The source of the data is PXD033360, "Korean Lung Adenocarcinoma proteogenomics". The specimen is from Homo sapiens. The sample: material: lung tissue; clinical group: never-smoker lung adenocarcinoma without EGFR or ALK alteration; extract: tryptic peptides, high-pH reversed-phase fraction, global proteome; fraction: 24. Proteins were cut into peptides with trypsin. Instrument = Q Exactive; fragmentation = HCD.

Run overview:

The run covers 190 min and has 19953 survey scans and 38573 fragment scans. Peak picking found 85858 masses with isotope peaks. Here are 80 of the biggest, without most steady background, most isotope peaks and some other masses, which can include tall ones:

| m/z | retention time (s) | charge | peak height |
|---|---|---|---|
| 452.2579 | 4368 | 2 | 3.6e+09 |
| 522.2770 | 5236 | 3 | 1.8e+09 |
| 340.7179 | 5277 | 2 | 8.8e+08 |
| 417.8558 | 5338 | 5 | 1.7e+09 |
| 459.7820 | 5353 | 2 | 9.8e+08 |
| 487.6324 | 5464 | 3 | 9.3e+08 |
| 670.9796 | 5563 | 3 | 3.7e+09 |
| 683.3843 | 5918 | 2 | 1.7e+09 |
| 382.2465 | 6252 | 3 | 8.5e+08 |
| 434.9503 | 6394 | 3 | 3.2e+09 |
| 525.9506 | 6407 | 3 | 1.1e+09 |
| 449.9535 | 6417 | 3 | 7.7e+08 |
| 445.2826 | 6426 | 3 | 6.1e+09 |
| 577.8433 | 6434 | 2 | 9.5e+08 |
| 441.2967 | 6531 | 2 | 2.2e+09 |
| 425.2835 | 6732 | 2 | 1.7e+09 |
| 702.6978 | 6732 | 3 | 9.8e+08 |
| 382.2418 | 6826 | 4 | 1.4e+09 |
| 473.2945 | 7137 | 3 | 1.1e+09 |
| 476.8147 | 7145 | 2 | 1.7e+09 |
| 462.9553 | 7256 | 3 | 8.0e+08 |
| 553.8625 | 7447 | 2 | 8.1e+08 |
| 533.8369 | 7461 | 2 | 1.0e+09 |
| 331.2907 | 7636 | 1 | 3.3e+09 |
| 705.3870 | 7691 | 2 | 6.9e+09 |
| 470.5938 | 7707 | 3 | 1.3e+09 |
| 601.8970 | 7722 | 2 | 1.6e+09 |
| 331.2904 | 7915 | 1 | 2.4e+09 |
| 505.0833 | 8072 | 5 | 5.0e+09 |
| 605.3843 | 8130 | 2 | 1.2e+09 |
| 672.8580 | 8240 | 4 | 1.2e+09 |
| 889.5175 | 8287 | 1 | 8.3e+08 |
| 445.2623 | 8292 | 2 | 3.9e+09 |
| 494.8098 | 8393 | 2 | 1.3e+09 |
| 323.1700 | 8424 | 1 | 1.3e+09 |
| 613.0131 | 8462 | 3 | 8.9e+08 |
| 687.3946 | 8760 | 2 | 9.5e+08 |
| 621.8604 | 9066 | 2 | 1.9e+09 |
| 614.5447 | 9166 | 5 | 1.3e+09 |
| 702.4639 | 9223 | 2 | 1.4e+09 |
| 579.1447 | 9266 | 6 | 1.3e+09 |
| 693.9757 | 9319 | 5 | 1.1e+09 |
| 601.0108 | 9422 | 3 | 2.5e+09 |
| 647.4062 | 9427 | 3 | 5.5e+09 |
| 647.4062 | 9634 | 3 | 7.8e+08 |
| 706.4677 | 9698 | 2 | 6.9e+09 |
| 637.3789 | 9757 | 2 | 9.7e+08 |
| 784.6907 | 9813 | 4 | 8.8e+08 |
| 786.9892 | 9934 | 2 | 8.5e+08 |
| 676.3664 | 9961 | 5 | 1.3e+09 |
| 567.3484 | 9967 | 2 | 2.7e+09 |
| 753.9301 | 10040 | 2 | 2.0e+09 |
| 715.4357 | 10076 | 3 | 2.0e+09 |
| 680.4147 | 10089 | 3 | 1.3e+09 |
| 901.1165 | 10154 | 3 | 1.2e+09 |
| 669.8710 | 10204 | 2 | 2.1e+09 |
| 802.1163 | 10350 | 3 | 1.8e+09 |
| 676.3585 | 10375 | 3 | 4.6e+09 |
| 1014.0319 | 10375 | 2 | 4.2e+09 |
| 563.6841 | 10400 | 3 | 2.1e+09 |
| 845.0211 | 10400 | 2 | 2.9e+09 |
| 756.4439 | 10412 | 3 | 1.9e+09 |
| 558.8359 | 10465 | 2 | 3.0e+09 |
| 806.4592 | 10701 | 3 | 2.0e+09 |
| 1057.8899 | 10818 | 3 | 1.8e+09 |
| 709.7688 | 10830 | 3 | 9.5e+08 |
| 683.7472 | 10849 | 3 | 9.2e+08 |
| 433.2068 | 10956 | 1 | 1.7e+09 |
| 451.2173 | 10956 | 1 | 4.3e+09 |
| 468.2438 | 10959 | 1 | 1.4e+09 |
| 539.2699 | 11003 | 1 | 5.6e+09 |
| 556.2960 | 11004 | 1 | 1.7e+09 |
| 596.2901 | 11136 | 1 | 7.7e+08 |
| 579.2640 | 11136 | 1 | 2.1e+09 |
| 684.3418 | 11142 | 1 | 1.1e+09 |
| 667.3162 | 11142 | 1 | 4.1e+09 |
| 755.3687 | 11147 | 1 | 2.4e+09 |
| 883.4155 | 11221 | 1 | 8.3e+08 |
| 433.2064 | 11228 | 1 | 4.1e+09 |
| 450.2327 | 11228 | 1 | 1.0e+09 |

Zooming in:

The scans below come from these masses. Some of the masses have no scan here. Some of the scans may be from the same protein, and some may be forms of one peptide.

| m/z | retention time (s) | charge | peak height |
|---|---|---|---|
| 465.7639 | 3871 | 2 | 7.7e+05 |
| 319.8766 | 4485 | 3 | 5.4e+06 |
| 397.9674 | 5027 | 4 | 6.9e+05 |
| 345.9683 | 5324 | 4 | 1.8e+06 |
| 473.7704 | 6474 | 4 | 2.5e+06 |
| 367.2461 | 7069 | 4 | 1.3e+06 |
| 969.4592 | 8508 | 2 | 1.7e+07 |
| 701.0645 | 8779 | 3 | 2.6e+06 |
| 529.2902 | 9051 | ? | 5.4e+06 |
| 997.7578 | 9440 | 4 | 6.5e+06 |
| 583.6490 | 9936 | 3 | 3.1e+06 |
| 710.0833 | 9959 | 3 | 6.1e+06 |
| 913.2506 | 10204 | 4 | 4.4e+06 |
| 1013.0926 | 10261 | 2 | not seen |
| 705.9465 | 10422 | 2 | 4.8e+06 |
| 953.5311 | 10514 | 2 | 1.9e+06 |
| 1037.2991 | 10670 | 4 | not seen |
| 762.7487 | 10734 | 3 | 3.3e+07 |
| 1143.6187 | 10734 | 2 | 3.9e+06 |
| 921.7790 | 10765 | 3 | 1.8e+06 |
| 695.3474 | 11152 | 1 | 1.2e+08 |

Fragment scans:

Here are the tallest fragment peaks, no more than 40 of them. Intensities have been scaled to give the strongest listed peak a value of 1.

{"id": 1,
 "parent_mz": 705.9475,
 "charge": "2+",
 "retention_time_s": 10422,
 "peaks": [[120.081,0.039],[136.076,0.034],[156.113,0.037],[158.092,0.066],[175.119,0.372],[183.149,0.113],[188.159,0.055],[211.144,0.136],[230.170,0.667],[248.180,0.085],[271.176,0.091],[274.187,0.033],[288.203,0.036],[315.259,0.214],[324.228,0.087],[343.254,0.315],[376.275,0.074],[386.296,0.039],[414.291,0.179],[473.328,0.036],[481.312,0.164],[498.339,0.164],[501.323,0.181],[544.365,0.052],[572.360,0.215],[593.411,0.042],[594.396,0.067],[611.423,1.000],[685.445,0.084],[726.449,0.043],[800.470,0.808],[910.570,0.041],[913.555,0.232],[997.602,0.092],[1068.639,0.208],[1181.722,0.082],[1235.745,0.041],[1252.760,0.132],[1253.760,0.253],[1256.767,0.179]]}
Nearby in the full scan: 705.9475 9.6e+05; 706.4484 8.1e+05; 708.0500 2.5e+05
Interpreted peaks: 611.423 [y5] | 800.470 [b6] | 230.170 [cleaved tag] | 175.119 [y1] | 343.254 [b1] | 913.555 [b7] | 572.360 [b4] | 315.259 [a1] | 1068.639 [y10] | 501.323 [b3] | 414.291 [b2] | 481.312 [y4-NH3] | 498.339 [y4] | 211.144 [int LP] | 183.149 [int LP-CO] | 997.602 [y9] | 271.176 [y2-NH3] | 324.228 [int LPL] | 685.445 [b5] | 594.396 [y5-NH3] | 158.092 [y1-NH3] | 544.365 [a4] | 726.449 [y6] | 910.570 [y8] | 386.296 [a2] | 288.203 [y2] | 473.328 [a3]
Shortlist:
* (+229.16)-LASALDLPLLR (confidence 99%)
Source protein: WASH complex subunit 5 (WASHC5, Q12768)

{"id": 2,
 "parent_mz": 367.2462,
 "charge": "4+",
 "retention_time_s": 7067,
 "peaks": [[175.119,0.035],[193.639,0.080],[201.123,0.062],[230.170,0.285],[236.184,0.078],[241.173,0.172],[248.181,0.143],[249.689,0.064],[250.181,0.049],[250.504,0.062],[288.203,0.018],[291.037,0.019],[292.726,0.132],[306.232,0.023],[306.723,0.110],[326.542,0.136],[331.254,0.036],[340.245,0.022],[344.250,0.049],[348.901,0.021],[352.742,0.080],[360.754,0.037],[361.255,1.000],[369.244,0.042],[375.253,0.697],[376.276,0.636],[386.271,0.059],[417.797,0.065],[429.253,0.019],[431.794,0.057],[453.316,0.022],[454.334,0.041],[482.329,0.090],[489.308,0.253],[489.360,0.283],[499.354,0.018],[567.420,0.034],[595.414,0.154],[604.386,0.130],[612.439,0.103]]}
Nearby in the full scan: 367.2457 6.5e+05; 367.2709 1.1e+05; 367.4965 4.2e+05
Interpreted peaks: 375.253 [b4^2] | 376.276 [y1] | 230.170 [cleaved tag] | 489.360 [y2] | 489.308 [b6^2] | 241.173 [b2-H2O^2] | 595.414 [b3-NH3] | 326.542 [b6^3] | 604.386 [y3] | 306.723 [b3^2] | 612.439 [b3] | 482.329 [b2-NH3] | 193.639 [b1^2] | 250.504 [b4^3] | 386.271 [b1] | 431.794 [b5^2] | 250.181 [b2^2] | 499.354 [b2]
Shortlist:
* (+229.16)-RIIHLDLK(+229.16) (confidence 99%)
Source protein: GTP-binding protein 10 (GTPBP10, A4D1E9)

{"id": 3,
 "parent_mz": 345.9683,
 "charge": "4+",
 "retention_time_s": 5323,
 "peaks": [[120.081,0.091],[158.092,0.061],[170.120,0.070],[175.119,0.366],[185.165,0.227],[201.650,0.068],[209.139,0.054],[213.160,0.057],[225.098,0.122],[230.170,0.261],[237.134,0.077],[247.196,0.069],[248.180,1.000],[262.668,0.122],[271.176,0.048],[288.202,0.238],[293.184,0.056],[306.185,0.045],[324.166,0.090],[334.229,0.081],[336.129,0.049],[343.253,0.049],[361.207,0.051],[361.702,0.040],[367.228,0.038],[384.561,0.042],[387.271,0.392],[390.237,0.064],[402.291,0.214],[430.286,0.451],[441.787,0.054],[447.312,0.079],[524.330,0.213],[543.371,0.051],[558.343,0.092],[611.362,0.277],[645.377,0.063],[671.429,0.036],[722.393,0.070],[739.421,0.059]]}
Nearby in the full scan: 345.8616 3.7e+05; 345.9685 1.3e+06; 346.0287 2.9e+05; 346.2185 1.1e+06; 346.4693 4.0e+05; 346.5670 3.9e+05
Interpreted peaks: 387.271 [y3] | 175.119 [y1] | 611.362 [y5] | 230.170 [cleaved tag] | 288.202 [y2] | 524.330 [y4] | 262.668 [y4^2] | 324.166 [int SHV] | 722.393 [y6-NH3] | 158.092 [y1-NH3] | 739.421 [y6] | 361.207 [y6-H2O^2] | 271.176 [y2-NH3] | 306.185 [y5^2] | 361.702 [y6-NH3^2]
Shortlist:
* (+229.16)-VLSIQSHVIR (confidence 99%)
Source protein: Pyridoxal kinase (PDXK, O00764)

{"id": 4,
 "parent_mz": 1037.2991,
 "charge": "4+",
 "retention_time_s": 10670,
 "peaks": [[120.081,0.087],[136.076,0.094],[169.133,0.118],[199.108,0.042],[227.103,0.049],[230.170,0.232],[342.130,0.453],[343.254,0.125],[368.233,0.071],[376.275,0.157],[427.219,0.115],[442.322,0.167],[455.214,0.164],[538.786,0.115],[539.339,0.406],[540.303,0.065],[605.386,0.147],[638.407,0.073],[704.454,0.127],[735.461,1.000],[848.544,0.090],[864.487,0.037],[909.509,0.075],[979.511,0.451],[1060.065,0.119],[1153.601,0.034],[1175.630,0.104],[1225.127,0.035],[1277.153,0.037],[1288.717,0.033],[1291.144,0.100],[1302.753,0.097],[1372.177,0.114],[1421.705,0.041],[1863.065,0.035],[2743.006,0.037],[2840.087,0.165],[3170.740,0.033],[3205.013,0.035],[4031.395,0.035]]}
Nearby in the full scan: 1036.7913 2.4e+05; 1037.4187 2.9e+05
Interpreted peaks: 735.461 [y4] | 342.130 [int PED] | 979.511 [b6] | 539.339 [y2] | 230.170 [cleaved tag] | 442.322 [b2] | 455.214 [int PEDL] | 376.275 [y1] | 605.386 [b3] | 704.454 [b4] | 343.254 [b1] | 1060.065 [b14^2] | 1372.177 [b20^2] | 1175.630 [b8] | 1302.753 [y9] | 136.076 [imm. Y] | 848.544 [y5] | 909.509 [b12^2] | 638.407 [y3] | 368.233 [y4^2] | 227.103 [int PE] | 199.108 [int PE-CO] | 1421.705 [b21^2] | 864.487 [b5] | 1225.127 [b18^2] | 1288.717 [b9]
Shortlist:
* (+229.16)-LVYVC(+57.02)DPVLGDK(+229.16)WDGEGSMYVPEDLLPVYK(+229.16) at M+2 (confidence 99%)
Source protein: Pyridoxal kinase (PDXK, O00764)

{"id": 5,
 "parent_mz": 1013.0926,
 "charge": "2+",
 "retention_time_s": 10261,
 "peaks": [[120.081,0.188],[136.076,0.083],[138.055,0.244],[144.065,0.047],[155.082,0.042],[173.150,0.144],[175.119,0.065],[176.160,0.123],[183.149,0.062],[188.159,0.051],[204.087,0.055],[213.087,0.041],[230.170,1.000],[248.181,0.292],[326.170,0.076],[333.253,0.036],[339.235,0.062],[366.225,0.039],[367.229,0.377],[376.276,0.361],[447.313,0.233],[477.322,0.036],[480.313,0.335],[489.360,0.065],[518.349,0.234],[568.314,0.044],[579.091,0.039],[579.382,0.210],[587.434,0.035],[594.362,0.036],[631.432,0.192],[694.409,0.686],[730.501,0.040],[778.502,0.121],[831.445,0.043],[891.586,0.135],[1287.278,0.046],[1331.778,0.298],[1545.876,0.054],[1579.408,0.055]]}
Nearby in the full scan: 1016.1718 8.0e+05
Interpreted peaks: 230.170 [cleaved tag] | 694.409 [b4] | 367.229 [b1] | 376.276 [y1] | 480.313 [b2] | 1331.778 [y10] | 518.349 [y3] | 447.313 [y2] | 579.382 [b3] | 631.432 [y4] | 120.081 [imm. F] | 891.586 [y6] | 778.502 [y5] | 326.170 [int DPI] | 339.235 [a1] | 1545.876 [y12] | 213.087 [int DP]
Shortlist:
* (+229.16)-HLVDPIDDLFLAAK(+229.16) (confidence 99%)
Source protein: D-glutamate cyclase, mitochondrial (DGLUCY, Q7Z3D6)

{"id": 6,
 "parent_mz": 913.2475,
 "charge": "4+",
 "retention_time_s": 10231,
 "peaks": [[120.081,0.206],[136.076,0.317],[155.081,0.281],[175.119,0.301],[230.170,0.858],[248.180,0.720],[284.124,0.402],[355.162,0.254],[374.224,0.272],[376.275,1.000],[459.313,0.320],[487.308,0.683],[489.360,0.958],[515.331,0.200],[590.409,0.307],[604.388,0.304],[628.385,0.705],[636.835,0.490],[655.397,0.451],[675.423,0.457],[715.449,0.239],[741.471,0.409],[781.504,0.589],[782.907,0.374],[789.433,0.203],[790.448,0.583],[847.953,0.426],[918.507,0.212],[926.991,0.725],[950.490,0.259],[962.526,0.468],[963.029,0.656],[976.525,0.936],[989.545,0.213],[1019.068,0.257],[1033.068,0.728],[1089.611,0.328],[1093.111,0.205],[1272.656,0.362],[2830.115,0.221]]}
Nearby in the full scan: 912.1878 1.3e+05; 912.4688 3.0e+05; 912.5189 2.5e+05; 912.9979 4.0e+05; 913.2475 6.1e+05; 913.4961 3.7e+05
Interpreted peaks: 376.275 [y1] | 489.360 [y2] | 976.525 [b17^2] | 230.170 [cleaved tag] | 1033.068 [b18^2] | 926.991 [b16^2] | 487.308 [b3] | 790.448 [y5] | 636.835 [y10^2] | 675.423 [y4] | 655.397 [b5] | 847.953 [b14^2] | 284.124 [int PGE] | 1272.656 [y10] | 1089.611 [b19^2] | 459.313 [a3] | 604.388 [y3] | 155.081 [int PG] | 374.224 [b2] | 355.162 [int PGEA] | 989.545 [y7] | 918.507 [y6]
Shortlist:
* (+229.16)-SGLPAPWISLRGDDTGVLLPTPGEAQDADLK(+229.16) at M+2 (confidence 99%)
Source protein: IgG receptor FcRn large subunit p51 (FCGRT, P55899)

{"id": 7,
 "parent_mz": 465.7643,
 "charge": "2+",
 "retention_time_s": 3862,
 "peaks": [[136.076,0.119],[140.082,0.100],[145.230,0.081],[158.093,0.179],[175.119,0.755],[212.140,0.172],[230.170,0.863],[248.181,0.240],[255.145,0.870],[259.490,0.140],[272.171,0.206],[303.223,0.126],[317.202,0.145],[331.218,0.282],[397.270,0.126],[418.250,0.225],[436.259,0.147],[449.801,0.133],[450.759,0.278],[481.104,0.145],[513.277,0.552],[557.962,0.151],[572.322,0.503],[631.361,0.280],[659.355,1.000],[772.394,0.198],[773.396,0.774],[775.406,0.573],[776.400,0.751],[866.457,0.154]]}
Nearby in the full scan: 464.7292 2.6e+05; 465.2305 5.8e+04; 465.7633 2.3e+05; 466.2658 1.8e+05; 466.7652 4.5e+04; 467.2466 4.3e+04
Interpreted peaks: 659.355 [b5] | 255.145 [y2-NH3] | 230.170 [cleaved tag] | 175.119 [y1] | 513.277 [y5] | 572.322 [b4] | 331.218 [b1] | 631.361 [a5] | 418.250 [b2] | 272.171 [y2] | 158.093 [y1-NH3] | 303.223 [a1]
Shortlist:
* (+229.16)-TSPGSPR (confidence 75%)
Source protein: Coiled-coil domain-containing protein 86 (CCDC86, Q9H6F5) (or a close relative), if the peptide is right

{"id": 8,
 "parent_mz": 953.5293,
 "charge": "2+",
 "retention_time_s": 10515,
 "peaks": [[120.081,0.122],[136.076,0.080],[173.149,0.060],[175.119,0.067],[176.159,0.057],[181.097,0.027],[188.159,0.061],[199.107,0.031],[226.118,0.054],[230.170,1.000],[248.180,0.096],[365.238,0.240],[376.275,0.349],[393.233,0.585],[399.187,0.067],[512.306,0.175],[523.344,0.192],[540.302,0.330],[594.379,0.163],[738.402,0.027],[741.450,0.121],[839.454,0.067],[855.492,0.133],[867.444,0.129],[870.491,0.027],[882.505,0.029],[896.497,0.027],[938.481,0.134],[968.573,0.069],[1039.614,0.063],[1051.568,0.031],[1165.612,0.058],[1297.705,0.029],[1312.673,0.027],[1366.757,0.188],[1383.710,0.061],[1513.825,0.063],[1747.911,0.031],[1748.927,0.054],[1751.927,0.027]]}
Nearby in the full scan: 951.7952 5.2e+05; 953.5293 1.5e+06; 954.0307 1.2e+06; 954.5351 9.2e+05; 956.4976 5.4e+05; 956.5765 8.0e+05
Interpreted peaks: none made
Shortlist: no peptide assigned

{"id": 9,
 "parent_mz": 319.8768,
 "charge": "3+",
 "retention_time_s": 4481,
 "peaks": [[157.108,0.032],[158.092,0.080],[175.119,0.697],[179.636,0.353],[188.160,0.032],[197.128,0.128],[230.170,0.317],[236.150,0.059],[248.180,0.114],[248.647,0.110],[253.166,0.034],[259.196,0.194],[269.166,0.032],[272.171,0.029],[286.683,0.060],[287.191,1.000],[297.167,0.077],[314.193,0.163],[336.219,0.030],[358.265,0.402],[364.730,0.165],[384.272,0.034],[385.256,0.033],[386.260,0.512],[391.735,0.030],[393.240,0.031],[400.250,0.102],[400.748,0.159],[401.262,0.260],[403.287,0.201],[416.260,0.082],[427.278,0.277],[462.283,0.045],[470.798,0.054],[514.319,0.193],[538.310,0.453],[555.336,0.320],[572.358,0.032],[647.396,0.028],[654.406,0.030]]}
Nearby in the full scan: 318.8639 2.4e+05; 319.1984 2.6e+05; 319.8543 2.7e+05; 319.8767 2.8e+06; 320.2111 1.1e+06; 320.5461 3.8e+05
Interpreted peaks: 287.191 [b1] | 175.119 [y1] | 386.260 [b2] | 358.265 [a2] | 555.336 [y5-NH3] | 230.170 [cleaved tag] | 427.278 [y3-NH3] | 259.196 [a1] | 514.319 [b4] | 314.193 [y2-NH3] | 158.092 [y1-NH3] | 286.683 [y5^2] | 157.108 [y1-H2O] | 572.358 [y5] | 654.406 [y6-NH3] | 336.219 [y6^2]
Shortlist:
* (+229.16)-GVGALRR (confidence 98%)
Source protein: Putative uncharacterized protein LOC100128429 (Q6ZWC4)

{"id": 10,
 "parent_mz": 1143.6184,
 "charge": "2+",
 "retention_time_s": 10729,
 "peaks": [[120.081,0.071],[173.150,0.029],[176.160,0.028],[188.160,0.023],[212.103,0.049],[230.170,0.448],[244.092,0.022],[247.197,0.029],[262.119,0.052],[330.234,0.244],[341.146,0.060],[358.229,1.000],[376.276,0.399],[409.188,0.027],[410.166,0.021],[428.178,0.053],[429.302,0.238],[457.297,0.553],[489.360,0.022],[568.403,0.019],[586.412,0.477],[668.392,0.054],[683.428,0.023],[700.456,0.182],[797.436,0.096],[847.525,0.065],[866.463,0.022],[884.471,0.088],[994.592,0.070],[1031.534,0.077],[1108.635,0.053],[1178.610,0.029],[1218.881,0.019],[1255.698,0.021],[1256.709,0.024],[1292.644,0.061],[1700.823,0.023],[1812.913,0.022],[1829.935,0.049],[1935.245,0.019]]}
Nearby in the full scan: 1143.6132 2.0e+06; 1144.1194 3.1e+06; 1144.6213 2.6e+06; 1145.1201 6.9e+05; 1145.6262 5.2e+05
Interpreted peaks: 358.229 [b1] | 457.297 [b2] | 586.412 [y3] | 230.170 [cleaved tag] | 376.276 [y1] | 330.234 [a1] | 429.302 [a2] | 700.456 [y4] | 797.436 [b5] | 884.471 [b6] | 1031.534 [b7] | 120.081 [imm. F] | 994.592 [y6] | 847.525 [y5] | 1292.644 [b9] | 341.146 [int PNE] | 668.392 [b4] | 1108.635 [y7] | 428.178 [int PNES] | 262.119 [int FN] | 212.103 [int PN] | 1829.935 [y13] | 1178.610 [b8] | 409.188 [int FFN] | 1256.709 [y8 isotope] | 683.428 [y4-NH3] | 1700.823 [b12] | 244.092 [int NE] | 1812.913 [y13-NH3] | 866.463 [b6-H2O] | 489.360 [y2] | 1255.698 [y8] | 568.403 [y3-H2O]
Shortlist:
* (+229.16)-QVPNESFFNFFNPLK(+229.16) (confidence 99%)
Source protein: Nucleosome assembly protein 1-like 4 (NAP1L4, Q99733)

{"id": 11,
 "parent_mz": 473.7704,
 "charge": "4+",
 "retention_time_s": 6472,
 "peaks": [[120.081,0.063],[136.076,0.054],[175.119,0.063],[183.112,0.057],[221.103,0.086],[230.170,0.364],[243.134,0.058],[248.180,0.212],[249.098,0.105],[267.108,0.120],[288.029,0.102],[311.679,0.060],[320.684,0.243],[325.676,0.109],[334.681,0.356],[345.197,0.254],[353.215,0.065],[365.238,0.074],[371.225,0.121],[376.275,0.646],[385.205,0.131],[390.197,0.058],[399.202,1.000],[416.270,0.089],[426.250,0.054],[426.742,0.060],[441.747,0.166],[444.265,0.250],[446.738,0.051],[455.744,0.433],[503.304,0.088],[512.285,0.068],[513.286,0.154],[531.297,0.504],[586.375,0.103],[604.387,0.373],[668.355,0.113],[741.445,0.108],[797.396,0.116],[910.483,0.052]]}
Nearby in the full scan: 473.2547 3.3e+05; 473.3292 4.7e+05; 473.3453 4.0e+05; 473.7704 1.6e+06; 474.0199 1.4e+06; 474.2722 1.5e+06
Interpreted peaks: 399.202 [b5^2] | 376.275 [y1] | 531.297 [b3] | 455.744 [b6^2] | 604.387 [y3] | 230.170 [cleaved tag] | 334.681 [b4^2] | 345.197 [b1] | 444.265 [b2] | 513.286 [b3-H2O] | 371.225 [y4^2] | 267.108 [int HE] | 797.396 [b5] | 668.355 [b4] | 325.676 [b4-H2O^2] | 741.445 [y4] | 249.098 [int HE-H2O] | 586.375 [y3-H2O] | 416.270 [a2] | 503.304 [a3] | 512.285 [b7^2] | 426.742 [y5-NH3^2] | 390.197 [b5-H2O^2] | 243.134 [int EI] | 426.250 [b2-H2O] | 910.483 [b6] | 446.738 [b6-H2O^2]
Shortlist:
* (+229.16)-DVSHEIIQHEVK(+229.16) (confidence 99%)
Source protein: E3 ubiquitin-protein ligase RBBP6 (RBBP6, Q7Z6E9)

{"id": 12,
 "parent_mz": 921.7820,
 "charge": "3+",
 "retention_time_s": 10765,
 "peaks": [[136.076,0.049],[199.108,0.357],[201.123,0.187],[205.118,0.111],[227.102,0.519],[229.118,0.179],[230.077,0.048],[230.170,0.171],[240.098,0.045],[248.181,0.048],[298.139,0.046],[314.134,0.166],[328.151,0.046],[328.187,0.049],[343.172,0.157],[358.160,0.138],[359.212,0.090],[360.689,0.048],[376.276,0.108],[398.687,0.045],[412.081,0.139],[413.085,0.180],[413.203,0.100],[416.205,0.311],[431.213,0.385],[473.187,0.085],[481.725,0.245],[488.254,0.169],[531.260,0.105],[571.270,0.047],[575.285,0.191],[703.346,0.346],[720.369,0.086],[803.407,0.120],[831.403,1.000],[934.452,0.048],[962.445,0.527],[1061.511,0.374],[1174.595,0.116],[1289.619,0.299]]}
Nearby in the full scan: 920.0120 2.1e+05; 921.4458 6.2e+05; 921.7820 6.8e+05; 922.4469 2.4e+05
Interpreted peaks: none made
Shortlist: unknown

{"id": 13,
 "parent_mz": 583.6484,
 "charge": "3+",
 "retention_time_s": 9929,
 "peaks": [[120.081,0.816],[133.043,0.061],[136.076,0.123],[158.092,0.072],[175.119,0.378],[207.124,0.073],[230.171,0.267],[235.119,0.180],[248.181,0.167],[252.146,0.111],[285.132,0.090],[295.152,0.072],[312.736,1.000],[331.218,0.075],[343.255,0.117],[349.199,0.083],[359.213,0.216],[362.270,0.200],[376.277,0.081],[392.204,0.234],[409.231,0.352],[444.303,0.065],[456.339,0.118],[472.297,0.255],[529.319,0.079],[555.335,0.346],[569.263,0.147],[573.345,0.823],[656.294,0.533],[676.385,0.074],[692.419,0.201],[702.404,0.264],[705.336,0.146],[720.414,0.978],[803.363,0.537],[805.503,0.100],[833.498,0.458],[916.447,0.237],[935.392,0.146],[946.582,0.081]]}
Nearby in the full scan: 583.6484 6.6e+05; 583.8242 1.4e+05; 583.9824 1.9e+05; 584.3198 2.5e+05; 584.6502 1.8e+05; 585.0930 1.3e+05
Interpreted peaks: 720.414 [b4] | 573.345 [b3] | 120.081 [imm. F] | 803.363 [y6] | 656.294 [y5] | 833.498 [b5] | 175.119 [y1] | 409.231 [y3] | 555.335 [b3-H2O] | 230.171 [cleaved tag] | 702.404 [b4-H2O] | 472.297 [b2] | 916.447 [y7] | 392.204 [y3-NH3] | 359.213 [b1] | 692.419 [a4] | 235.119 [int PH] | 569.263 [y4] | 805.503 [a5] | 285.132 [y4^2] | 946.582 [b6] | 331.218 [a1] | 207.124 [int PH-CO] | 158.092 [y1-NH3] | 295.152 [y2-NH3] | 444.303 [a2] | 133.043 [imm. C(cam)]
Shortlist:
* (+229.16)-ELTFLLFSC(+57.02)PHR (confidence 99%)
Source protein: IgG receptor FcRn large subunit p51 (FCGRT, P55899)

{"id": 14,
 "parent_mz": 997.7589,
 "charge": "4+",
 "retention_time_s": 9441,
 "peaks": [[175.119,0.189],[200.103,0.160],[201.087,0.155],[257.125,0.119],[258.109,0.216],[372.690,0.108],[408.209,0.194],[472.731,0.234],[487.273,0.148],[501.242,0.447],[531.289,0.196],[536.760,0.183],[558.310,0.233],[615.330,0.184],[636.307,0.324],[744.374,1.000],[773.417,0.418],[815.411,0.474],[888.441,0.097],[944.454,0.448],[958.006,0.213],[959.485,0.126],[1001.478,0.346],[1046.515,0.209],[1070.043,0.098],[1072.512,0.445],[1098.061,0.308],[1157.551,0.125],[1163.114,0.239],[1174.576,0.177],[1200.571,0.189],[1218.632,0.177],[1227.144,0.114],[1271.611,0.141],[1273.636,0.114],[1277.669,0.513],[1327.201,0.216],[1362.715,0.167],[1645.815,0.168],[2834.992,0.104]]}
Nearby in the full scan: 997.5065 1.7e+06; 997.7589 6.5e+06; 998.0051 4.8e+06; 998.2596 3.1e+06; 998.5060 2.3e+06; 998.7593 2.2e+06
Interpreted peaks: 744.374 [b5] | 815.411 [b6] | 944.454 [b7] | 1072.512 [b9] | 773.417 [y6] | 1001.478 [b8] | 558.310 [b3] | 258.109 [int QE] | 958.006 [y16^2] | 1046.515 [y9] | 531.289 [y4] | 175.119 [y1] | 1200.571 [b10] | 615.330 [b4] | 1174.576 [y10] | 1645.815 [y14] | 200.103 [int QA] | 201.087 [int EA] | 487.273 [b2] | 1271.611 [b11] | 959.485 [y8] | 1157.551 [y10-NH3] | 257.125 [int QAG] | 1273.636 [y11] | 888.441 [y7]
Shortlist:
* (+229.16)-EQAGEAEGAQAVTQLM(+15.99)VDRLPQFVQSADLEVQER (confidence 90%)
Source protein: AP-3 complex subunit delta-1 (AP3D1, O14617)

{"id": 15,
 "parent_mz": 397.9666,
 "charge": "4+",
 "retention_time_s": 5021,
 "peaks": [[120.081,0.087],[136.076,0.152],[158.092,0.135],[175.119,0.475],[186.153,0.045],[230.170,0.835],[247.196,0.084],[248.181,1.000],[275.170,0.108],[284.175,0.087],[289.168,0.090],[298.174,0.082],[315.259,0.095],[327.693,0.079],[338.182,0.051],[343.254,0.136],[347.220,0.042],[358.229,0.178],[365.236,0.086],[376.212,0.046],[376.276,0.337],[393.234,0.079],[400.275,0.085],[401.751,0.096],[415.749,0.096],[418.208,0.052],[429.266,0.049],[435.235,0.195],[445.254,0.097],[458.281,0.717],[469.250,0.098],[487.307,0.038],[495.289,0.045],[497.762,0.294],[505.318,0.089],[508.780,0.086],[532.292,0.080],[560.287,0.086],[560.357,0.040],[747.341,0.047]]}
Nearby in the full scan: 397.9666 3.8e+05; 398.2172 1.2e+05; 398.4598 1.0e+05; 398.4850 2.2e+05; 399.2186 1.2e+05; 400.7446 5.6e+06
Interpreted peaks: none made
Shortlist: none found

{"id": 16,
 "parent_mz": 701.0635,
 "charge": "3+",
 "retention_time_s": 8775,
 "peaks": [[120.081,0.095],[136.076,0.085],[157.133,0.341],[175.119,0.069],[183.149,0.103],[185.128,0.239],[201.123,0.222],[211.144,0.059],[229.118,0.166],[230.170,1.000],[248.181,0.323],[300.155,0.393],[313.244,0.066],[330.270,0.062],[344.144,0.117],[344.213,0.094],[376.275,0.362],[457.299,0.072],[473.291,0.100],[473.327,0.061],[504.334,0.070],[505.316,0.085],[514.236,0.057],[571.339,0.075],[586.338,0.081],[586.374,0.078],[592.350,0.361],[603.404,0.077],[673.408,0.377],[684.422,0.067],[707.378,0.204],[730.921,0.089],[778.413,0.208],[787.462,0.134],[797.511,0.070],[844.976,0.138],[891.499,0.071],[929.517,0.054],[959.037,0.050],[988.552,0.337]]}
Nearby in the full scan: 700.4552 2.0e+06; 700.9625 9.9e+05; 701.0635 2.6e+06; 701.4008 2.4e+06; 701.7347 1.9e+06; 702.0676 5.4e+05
Interpreted peaks: 230.170 [cleaved tag] | 300.155 [b3] | 673.408 [y8^2] | 376.275 [y1] | 592.350 [y3] | 157.133 [a2] | 988.552 [y7] | 185.128 [b2] | 201.123 [int LD-CO] | 778.413 [y5] | 707.378 [y4] | 229.118 [int LD] | 844.976 [y11^2] | 787.462 [y10^2] | 344.144 [int DID] | 183.149 [int PL-CO] | 473.291 [int DK(+229.16)] | 730.921 [y9^2] | 505.316 [y2] | 586.374 [int LDK(+229.16)] | 891.499 [y6] | 211.144 [int PL] | 959.037 [y13^2]
Shortlist:
* ALDIDLDK(+229.16)PLADSEK(+229.16) (confidence 99%)
Source protein: AP-3 complex subunit delta-1 (AP3D1, O14617)

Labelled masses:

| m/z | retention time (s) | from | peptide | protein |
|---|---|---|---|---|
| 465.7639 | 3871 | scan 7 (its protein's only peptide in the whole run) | (+229.16)-TSPGSPR (uncertain) | CCDC86 (or a close relative), if the peptide is right (rests on one peptide) |
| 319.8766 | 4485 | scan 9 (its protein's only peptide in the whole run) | (+229.16)-GVGALRR | Putative uncharacterized protein LOC100128429 (Q6ZWC4) (rests on one peptide) |
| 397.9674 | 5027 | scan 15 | no label | - |
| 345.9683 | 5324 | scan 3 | (+229.16)-VLSIQSHVIR | PDXK |
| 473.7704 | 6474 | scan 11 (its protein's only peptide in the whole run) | (+229.16)-DVSHEIIQHEVK(+229.16) | RBBP6 (rests on one peptide) |
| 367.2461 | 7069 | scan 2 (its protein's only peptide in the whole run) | (+229.16)-RIIHLDLK(+229.16) | GTPBP10 (rests on one peptide) |
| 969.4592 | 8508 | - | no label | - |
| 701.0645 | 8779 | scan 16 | ALDIDLDK(+229.16)PLADSEK(+229.16) | AP3D1 |
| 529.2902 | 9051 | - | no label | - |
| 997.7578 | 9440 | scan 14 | (+229.16)-EQAGEAEGAQAVTQLM(+15.99)VDRLPQFVQSADLEVQER | AP3D1 |
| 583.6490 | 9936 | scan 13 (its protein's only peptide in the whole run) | (+229.16)-ELTFLLFSC(+57.02)PHR | FCGRT (rests on one peptide) |
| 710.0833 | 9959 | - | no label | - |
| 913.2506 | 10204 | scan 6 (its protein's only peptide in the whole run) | (+229.16)-SGLPAPWISLRGDDTGVLLPTPGEAQDADLK(+229.16) at M+2 | FCGRT (rests on one peptide) |
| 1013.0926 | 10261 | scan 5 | (+229.16)-HLVDPIDDLFLAAK(+229.16) | DGLUCY |
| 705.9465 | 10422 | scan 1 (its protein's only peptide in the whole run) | (+229.16)-LASALDLPLLR | WASHC5 (rests on one peptide) |
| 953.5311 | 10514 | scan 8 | no label | - |
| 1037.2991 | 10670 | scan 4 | (+229.16)-LVYVC(+57.02)DPVLGDK(+229.16)WDGEGSMYVPEDLLPVYK(+229.16) at M+2 | PDXK |
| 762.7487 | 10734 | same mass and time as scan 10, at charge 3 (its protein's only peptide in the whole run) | (+229.16)-QVPNESFFNFFNPLK(+229.16) | NAP1L4 (rests on one peptide) |
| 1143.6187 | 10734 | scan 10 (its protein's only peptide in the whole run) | (+229.16)-QVPNESFFNFFNPLK(+229.16) | NAP1L4 (rests on one peptide) |
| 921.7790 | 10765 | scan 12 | no label | - |
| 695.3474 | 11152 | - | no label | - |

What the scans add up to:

- Scans 3 and 4: 2 peptides of Pyridoxal kinase (PDXK, O00764). These scans cover residues 7-16 and 108-137 of its 312 residues.
- Scans 6 and 13: 2 peptides of IgG receptor FcRn large subunit p51 (FCGRT, P55899). These scans cover residues 174-185 and 326-356 of its 365 residues.
- Scans 14 and 16: 2 peptides of AP-3 complex subunit delta-1 (AP3D1, O14617). These scans cover residues 538-571 and 801-815 of its 1153 residues.